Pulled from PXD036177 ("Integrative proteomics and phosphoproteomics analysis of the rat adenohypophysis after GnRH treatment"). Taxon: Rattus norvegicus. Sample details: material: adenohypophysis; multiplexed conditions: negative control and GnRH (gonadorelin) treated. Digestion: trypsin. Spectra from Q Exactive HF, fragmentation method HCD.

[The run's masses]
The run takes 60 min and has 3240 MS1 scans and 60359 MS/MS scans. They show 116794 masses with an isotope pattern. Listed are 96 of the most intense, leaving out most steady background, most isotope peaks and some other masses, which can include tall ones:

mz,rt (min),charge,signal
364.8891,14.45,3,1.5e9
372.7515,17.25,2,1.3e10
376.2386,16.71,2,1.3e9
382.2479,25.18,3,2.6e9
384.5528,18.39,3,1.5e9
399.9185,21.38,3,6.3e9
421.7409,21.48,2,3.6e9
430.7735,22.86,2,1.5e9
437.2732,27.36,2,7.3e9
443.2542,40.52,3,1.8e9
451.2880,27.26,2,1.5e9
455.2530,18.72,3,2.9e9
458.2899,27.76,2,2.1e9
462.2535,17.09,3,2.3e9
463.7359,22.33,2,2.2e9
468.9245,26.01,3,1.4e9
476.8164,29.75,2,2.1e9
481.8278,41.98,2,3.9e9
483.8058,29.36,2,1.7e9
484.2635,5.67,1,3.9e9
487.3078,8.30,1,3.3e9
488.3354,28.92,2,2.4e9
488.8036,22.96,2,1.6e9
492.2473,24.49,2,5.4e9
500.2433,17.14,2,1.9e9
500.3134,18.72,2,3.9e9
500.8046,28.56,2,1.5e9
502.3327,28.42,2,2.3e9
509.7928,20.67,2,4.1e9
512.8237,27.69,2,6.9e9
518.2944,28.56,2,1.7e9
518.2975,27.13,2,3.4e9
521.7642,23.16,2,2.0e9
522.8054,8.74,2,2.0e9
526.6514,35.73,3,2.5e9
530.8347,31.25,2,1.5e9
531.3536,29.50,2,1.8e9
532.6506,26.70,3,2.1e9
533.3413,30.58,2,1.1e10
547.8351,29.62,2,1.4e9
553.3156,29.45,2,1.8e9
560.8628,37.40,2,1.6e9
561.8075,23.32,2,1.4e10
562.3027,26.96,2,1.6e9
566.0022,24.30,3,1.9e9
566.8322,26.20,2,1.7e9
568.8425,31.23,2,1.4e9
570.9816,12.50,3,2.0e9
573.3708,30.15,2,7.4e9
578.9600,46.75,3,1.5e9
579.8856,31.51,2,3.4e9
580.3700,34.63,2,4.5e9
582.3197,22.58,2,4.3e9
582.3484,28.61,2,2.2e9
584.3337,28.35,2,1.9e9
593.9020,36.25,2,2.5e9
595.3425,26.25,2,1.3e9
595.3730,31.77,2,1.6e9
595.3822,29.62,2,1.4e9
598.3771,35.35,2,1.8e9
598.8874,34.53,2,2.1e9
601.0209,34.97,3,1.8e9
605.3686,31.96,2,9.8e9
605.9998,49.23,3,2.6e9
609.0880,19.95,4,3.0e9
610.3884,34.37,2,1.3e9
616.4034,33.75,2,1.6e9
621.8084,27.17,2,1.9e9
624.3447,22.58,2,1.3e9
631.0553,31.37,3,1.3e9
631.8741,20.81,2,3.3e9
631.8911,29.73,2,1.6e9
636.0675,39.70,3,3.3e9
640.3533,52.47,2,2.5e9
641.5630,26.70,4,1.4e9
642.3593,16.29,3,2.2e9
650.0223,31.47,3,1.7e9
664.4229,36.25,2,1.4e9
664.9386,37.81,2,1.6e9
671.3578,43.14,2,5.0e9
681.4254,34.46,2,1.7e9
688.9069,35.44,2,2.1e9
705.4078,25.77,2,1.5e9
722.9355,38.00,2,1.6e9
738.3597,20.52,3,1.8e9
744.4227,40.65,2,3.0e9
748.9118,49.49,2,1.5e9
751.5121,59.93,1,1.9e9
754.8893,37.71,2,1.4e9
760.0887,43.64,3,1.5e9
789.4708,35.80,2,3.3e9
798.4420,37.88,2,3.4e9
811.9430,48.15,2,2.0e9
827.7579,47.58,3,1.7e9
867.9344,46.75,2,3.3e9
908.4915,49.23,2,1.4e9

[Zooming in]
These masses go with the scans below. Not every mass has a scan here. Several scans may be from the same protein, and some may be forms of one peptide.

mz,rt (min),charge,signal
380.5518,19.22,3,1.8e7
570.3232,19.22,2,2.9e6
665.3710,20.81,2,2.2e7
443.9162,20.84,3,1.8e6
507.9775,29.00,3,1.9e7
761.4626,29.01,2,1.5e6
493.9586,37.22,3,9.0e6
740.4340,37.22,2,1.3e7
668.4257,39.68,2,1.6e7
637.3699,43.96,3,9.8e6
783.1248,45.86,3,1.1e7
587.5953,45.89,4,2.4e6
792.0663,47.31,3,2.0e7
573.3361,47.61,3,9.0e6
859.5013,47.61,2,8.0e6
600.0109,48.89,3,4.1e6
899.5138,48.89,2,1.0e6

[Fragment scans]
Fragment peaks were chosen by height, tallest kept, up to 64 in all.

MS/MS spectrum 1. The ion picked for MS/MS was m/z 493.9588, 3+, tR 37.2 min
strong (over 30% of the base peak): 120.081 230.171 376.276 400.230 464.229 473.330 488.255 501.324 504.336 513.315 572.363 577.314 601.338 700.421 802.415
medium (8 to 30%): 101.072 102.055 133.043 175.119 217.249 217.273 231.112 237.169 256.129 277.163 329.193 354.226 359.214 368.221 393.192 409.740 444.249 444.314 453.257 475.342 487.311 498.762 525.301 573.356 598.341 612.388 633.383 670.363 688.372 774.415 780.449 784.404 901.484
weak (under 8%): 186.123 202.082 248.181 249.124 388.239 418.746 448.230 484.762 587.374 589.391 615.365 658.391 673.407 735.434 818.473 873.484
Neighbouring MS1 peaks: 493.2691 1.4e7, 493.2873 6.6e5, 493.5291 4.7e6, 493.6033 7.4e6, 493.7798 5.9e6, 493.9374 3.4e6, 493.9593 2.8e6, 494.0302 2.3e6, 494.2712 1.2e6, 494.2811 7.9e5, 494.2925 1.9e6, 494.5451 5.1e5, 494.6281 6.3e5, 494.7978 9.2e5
First choice: (+229.16)-ASLAQFEQK(+229.16)
Estimated confidence: confident
From: Nesprin-2 (Syne2, A0A8I5ZNW6)
Ion assignments: y1 376.276; y2 504.336; y3 633.383; y4 780.449; b2 388.239; b3 501.324; b4 572.363; b5 700.421; y2-NH3 487.311; y3-H2O 615.365; a3 473.330; imm Q 101.072; imm E 102.055; imm F 120.081; cleaved tag 230.171
Apparently also in the isolation window: (+229.16)-EELSNVLAAM(+15.99)R (3+, m/z 493.27): y1 175.119; y3 393.192; y4 464.229; b2 488.255; y5 577.314; b3 601.338; b4 688.372; b5 802.415; b6 901.484

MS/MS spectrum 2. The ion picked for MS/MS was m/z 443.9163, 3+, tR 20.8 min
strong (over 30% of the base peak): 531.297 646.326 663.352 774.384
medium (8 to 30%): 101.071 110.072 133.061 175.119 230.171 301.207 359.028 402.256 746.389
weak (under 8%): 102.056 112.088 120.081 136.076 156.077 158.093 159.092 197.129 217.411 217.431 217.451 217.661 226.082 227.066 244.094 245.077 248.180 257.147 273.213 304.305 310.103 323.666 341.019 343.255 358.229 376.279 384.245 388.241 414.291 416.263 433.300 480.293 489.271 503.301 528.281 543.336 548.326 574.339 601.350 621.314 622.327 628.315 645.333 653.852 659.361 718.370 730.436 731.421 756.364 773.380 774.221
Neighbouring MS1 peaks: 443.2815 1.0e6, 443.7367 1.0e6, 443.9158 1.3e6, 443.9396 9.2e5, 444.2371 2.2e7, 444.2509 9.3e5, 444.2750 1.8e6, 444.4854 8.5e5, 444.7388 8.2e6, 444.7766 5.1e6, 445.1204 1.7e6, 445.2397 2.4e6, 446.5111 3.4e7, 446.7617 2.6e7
First choice: (+229.16)-LAEQQDLQR
Estimated confidence: fairly confident
From: Nesprin-2 (Syne2, A0A8I5ZNW6)
Ion assignments: y1 175.119; y3 416.263; b1 343.255; b2 414.291; b3 543.336; y1-NH3 158.093; y4-H2O++ 257.147; imm Q 101.071; imm E 102.056; imm R-NH3 112.088; cleaved tag 230.171

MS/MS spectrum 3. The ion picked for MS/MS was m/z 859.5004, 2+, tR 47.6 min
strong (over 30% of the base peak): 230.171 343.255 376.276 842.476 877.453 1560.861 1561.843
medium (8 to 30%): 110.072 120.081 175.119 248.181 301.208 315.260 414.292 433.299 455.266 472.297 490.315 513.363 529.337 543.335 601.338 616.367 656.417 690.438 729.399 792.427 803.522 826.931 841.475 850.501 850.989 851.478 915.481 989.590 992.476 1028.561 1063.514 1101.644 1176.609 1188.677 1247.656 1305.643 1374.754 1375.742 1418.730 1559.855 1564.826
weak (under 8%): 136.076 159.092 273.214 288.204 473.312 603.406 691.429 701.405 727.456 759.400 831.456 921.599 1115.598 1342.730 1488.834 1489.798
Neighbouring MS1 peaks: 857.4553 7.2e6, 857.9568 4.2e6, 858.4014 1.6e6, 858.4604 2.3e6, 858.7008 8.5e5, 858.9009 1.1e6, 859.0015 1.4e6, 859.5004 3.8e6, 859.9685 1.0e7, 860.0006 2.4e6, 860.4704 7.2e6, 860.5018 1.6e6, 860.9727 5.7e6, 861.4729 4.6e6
First choice: (+229.16)-LEEQWLSLNK(+229.16)
Estimated confidence: confident
From: Nesprin-2 (Syne2, A0A8I5ZNW6)
Ion assignments: y1 376.276; y2 490.315; y3 603.406; y4 690.438; y5 803.522; y6 989.590; y9 1375.742; b1 343.255; b2 472.297; b3 601.338; b4 729.399; b5 915.481; b6 1028.561; b7 1115.598; b9 1342.730; a1 315.260; a4 701.405; prec-H2O++ 850.501; prec-NH3++ 850.989; imm W 159.092; cleaved tag 230.171

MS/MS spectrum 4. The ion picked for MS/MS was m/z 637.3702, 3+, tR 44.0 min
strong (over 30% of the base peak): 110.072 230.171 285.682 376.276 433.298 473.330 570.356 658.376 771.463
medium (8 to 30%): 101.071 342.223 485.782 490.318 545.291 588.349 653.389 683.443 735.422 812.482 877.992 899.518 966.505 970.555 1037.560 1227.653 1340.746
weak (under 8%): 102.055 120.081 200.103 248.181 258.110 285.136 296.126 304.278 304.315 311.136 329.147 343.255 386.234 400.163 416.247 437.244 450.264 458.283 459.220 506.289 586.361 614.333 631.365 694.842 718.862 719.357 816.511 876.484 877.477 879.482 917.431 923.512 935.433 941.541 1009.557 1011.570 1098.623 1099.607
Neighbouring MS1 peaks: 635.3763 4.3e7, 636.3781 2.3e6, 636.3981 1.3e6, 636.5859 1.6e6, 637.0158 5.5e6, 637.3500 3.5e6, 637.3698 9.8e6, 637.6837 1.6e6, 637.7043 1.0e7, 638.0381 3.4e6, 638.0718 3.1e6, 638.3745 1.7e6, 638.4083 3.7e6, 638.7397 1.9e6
First choice: (+229.16)-WELIQAQELHGK(+229.16)
Estimated confidence: confident
From: Nesprin-2 (Syne2, A0A8I5ZNW6)
Ion assignments: y1 376.276; y2 433.298; y3 570.356; y3++ 285.682; y4 683.443; y4++ 342.223; y5 812.482; y7 1011.570; y7++ 506.289; b1 416.247; b2 545.291; b3 658.376; b4 771.463; b5 899.518; b6 970.555; b7 1098.623; b8 1227.653; b9 1340.746; y6-NH3 923.512; prec-H2O+++ 631.365; int QA 200.103; int QE 258.110; int AQE-H2O 311.136; int AQE 329.147; imm Q 101.071; imm E 102.055; imm H 110.072; cleaved tag 230.171

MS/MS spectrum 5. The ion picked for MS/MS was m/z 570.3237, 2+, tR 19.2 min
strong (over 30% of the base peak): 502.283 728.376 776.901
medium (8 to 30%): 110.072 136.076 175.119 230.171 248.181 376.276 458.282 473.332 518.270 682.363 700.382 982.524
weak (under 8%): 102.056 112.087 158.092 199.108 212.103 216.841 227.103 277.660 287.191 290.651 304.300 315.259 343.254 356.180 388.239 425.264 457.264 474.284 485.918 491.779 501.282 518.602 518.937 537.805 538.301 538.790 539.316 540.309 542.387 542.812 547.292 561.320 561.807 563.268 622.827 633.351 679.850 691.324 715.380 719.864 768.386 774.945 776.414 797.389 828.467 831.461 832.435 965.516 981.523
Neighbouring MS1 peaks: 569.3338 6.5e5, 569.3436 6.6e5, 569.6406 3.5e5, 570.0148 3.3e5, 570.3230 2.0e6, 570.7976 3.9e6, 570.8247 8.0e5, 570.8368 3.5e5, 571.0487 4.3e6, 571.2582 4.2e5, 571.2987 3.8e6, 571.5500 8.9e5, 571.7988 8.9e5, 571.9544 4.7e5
First choice: (+229.16)-IDQELHR
Estimated confidence: confident
From: Nesprin-2 (Syne2, A0A8I5ZNW6)
Ion assignments: y1 175.119; y3 425.264; y4++ 277.660; y5 682.363; y6 797.389; b1 343.254; b2 458.282; b4 715.380; b5 828.467; b6 965.516; y1-NH3 158.092; a1 315.259; prec-H2O++ 561.320; prec-NH3++ 561.807; imm E 102.056; imm H 110.072; imm R-NH3 112.087; cleaved tag 230.171

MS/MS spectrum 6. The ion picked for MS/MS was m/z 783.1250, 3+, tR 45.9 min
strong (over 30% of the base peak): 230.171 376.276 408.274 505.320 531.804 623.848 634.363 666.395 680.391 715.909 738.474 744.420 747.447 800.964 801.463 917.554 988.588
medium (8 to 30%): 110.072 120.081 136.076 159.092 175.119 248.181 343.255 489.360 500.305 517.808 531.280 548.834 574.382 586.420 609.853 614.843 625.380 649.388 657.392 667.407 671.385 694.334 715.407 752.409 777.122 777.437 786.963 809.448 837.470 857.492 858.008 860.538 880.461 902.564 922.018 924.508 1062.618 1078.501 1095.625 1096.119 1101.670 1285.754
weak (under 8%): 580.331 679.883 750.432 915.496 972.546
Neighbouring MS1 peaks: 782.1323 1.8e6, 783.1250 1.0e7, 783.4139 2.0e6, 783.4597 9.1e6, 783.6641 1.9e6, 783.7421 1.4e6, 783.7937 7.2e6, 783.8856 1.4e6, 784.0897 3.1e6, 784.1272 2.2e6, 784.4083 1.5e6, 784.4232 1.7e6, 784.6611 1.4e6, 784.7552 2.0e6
First choice: (+229.16)-LK(+229.16)DSC(+57.02)PSIAGIIEEK(+229.16)
Estimated confidence: confident
From: Nesprin-2 (Syne2, A0A8I5ZNW6)
Ion assignments: y1 376.276; y2 505.320; y3 634.363; y4 747.447; y5 860.538; y6 917.554; y7 988.588; y8 1101.670; y10 1285.754; b1 343.255; b3++ 408.274; b4 902.564; b5++ 531.804; b6++ 580.331; b7++ 623.848; b8++ 680.391; b9++ 715.909; b10++ 744.420; b11++ 800.964; b13++ 922.018; b7-H2O++ 614.843; b8-H2O++ 671.385; prec-H2O+++ 777.122; cleaved tag 230.171; b11++ isotope 801.463
Apparently also in the isolation window: (+229.16)-LPQGLPTEETMSSTC(+57.02)LK(+229.16) (3+, m/z 784.09): y2 489.360; y3 649.388; b5 738.474; y5 837.470; y6 924.508

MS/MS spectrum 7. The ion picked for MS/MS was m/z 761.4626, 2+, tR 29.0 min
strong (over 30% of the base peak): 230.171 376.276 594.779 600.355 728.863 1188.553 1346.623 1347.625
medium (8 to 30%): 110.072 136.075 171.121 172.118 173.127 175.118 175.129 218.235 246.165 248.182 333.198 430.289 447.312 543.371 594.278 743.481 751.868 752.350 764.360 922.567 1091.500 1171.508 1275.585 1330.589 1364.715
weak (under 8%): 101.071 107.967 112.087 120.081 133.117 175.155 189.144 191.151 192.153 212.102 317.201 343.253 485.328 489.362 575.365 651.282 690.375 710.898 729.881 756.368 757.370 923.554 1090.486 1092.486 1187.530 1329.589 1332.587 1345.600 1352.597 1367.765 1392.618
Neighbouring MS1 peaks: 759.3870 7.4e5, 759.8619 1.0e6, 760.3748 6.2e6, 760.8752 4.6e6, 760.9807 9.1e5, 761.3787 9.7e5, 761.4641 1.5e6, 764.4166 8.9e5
First choice: (+229.16)-LAADPLHQAK(+229.16)
Estimated confidence: confident
From: Nesprin-2 (Syne2, A0A8I5ZNW6)
Ion assignments: y1 376.276; y2 447.312; y3 575.365; y6 922.567; b1 343.253; b3 485.328; b4 600.355; y2-NH3 430.289; imm Q 101.071; imm H 110.072; cleaved tag 230.171

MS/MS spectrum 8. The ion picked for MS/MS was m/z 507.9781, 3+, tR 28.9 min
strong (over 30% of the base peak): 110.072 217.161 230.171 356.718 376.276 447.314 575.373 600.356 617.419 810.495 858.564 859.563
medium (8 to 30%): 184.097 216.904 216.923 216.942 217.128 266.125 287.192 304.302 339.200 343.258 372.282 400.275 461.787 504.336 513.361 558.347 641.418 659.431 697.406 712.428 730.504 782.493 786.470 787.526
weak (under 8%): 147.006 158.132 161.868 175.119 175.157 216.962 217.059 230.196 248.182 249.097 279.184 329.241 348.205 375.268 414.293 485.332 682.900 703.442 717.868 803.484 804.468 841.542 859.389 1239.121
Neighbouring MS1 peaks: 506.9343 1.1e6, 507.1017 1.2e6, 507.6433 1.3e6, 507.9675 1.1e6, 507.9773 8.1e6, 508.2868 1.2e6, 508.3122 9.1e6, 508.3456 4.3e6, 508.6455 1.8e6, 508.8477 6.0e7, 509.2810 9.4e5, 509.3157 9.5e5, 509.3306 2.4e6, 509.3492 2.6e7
Same neutral mass as scan 7, at another charge and at about the same time. Recurring here: scan 7's b1, b3, b4, y1, y2 and y3.
First choice: (+229.16)-LAADPLHQAK(+229.16)
Estimated confidence: confident
From: Nesprin-2 (Syne2, A0A8I5ZNW6)
Ion assignments: y1 376.276; y2 447.314; y3 575.373; y4 712.428; y4++ 356.718; y6++ 461.787; b1 343.258; b2 414.293; b3 485.332; b4 600.356; b5 697.406; b6 810.495; y3-NH3 558.347; y4-NH3++ 348.205; a6 782.493; int HQ 266.125; imm H 110.072; cleaved tag 230.171

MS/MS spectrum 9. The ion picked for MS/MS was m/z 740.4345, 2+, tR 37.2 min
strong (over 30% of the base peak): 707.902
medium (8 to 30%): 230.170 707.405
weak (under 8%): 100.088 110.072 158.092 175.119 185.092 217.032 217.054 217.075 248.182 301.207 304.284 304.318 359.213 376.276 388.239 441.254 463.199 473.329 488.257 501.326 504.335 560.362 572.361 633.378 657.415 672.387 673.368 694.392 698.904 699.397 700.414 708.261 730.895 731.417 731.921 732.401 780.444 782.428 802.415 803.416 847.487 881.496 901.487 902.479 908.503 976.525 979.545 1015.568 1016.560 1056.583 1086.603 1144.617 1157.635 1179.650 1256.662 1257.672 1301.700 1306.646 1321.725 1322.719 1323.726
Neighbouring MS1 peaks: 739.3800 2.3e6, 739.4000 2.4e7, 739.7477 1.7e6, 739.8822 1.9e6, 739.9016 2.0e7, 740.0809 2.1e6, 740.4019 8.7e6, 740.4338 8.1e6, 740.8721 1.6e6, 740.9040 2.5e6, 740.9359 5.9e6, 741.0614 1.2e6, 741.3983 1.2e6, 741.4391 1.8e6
Same neutral mass as scan 1, at another charge and at about the same time. The peaks in common include scan 1's b2, b3, b4, b5, y1, y2, y3 and y4.
First choice: (+229.16)-ASLAQFEQK(+229.16)
Estimated confidence: confident
From: Nesprin-2 (Syne2, A0A8I5ZNW6)
Ion assignments: y1 376.276; y2 504.335; y3 633.378; y4 780.444; y5 908.503; y6 979.545; y8 1179.650; b1 301.207; b2 388.239; b3 501.326; b4 572.361; b5 700.414; b6 847.487; b7 976.525; a3 473.329; prec-NH3++ 731.921; cleaved tag 230.170

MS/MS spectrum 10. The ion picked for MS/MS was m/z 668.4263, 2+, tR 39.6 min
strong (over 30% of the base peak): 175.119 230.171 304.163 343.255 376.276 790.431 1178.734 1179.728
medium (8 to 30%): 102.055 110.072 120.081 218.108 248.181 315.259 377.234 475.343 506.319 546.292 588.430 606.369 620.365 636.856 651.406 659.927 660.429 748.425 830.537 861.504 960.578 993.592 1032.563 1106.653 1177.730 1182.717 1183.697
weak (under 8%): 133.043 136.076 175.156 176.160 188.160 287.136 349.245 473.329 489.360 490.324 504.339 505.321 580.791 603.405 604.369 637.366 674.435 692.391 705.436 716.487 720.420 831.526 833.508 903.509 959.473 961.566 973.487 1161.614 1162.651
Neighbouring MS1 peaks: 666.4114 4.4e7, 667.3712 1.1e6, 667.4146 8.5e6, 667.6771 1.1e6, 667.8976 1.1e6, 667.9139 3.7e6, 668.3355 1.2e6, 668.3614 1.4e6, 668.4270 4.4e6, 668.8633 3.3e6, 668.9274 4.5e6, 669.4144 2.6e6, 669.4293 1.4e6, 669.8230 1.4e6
First choice: (+229.16)-LYNQLVK(+229.16)
Estimated confidence: confident
From: Nesprin-2 (Syne2, A0A8I5ZNW6)
Ion assignments: y1 376.276; y2 475.343; y3 588.430; y4 716.487; y5 830.537; y6 993.592; b1 343.255; b2 506.319; b3 620.365; b4 748.425; b5 861.504; b6 960.578; a1 315.259; a5 833.508; imm Y 136.076; cleaved tag 230.171
Apparently also in the isolation window: (+229.16)-FLNADLEER (2+, m/z 668.36): y1 175.119; y2 304.163; b2 490.324; y4 546.292; b3 604.369; b5 790.431; b7 1032.563

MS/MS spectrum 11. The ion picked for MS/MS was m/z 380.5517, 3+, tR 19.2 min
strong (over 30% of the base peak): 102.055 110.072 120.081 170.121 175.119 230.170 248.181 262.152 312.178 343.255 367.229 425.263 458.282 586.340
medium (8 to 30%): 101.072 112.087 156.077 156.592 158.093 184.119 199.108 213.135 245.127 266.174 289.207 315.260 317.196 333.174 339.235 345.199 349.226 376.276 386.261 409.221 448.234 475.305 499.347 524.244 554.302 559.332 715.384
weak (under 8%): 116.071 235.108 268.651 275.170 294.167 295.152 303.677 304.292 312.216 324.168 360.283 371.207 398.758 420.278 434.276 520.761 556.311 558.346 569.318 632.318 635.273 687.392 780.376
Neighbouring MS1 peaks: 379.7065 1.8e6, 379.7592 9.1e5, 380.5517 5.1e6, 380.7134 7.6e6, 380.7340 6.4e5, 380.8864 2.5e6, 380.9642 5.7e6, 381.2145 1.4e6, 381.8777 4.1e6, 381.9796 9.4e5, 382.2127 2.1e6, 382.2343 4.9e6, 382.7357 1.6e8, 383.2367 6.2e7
Same neutral mass as scan 5, at another charge and at about the same time. The peaks in common include scan 5's b1, b2, b4, y1 and y3.
First choice: (+229.16)-IDQELHR
Estimated confidence: confident
From: Nesprin-2 (Syne2, A0A8I5ZNW6)
Ion assignments: y1 175.119; y2 312.178; y2++ 156.592; y3 425.263; y3++ 213.135; y4 554.302; b1 343.255; b2 458.282; b3 586.340; b4 715.384; y1-NH3 158.093; y2-H2O 294.167; y2-NH3 295.152; y4-H2O++ 268.651; y5-NH3++ 333.174; b3-NH3 569.318; a1 315.260; a3 558.346; a4 687.392; imm Q 101.072; imm E 102.055; imm H 110.072; imm R-NH3 112.087; cleaved tag 230.170

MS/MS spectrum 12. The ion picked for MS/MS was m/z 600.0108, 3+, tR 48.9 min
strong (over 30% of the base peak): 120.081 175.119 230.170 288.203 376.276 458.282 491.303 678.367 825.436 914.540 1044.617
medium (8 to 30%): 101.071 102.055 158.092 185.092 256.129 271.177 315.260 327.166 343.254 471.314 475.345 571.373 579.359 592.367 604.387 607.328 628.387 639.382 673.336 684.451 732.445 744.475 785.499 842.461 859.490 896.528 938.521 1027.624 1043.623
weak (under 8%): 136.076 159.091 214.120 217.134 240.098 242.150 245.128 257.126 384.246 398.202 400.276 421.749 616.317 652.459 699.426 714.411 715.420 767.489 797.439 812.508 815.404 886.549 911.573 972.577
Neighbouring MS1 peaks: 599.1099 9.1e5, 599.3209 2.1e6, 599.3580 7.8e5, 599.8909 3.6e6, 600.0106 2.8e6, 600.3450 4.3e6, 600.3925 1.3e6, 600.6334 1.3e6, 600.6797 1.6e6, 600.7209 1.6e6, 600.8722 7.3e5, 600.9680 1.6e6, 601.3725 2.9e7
First choice: (+229.16)-ETFAFIQQLDK(+229.16)
Estimated confidence: confident
From: Nesprin-2 (Syne2, A0A8I5ZNW6)
Ion assignments: y1 376.276; y2 491.303; y3 604.387; y4 732.445; b3 607.328; b4 678.367; b5 825.436; b6 938.521; y4-NH3 715.420; y5-H2O++ 421.749; a5 797.439; imm Q 101.071; imm E 102.055; imm F 120.081; cleaved tag 230.170

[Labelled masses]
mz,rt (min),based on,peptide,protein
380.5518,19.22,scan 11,(+229.16)-IDQELHR,Syne2
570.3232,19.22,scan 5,(+229.16)-IDQELHR,Syne2
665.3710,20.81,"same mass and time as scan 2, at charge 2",(+229.16)-LAEQQDLQR,Syne2
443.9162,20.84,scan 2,(+229.16)-LAEQQDLQR,Syne2
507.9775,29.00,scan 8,(+229.16)-LAADPLHQAK(+229.16),Syne2
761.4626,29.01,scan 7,(+229.16)-LAADPLHQAK(+229.16),Syne2
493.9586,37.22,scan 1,(+229.16)-ASLAQFEQK(+229.16),Syne2
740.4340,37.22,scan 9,(+229.16)-ASLAQFEQK(+229.16),Syne2
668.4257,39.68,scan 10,(+229.16)-LYNQLVK(+229.16),Syne2
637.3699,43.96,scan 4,(+229.16)-WELIQAQELHGK(+229.16),Syne2
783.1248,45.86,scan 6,(+229.16)-LK(+229.16)DSC(+57.02)PSIAGIIEEK(+229.16),Syne2
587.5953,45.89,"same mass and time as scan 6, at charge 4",(+229.16)-LK(+229.16)DSC(+57.02)PSIAGIIEEK(+229.16),Syne2
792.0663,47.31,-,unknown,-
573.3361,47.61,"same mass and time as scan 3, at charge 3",(+229.16)-LEEQWLSLNK(+229.16),Syne2
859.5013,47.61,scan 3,(+229.16)-LEEQWLSLNK(+229.16),Syne2
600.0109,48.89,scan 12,(+229.16)-ETFAFIQQLDK(+229.16),Syne2
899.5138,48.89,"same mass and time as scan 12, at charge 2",(+229.16)-ETFAFIQQLDK(+229.16),Syne2

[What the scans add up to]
- Scans 1, 2, 3, 4, 5, 6, 7, 8, 9, 10, 11 and 12: 9 peptides of Nesprin-2 (Syne2, A0A8I5ZNW6). These scans cover residues 4643-4649, 4756-4765, 4919-4928, 4930-4936, 5026-5034, 5342-5356, 6017-6027, 6061-6069 and 6555-6566 of its 6900 residues.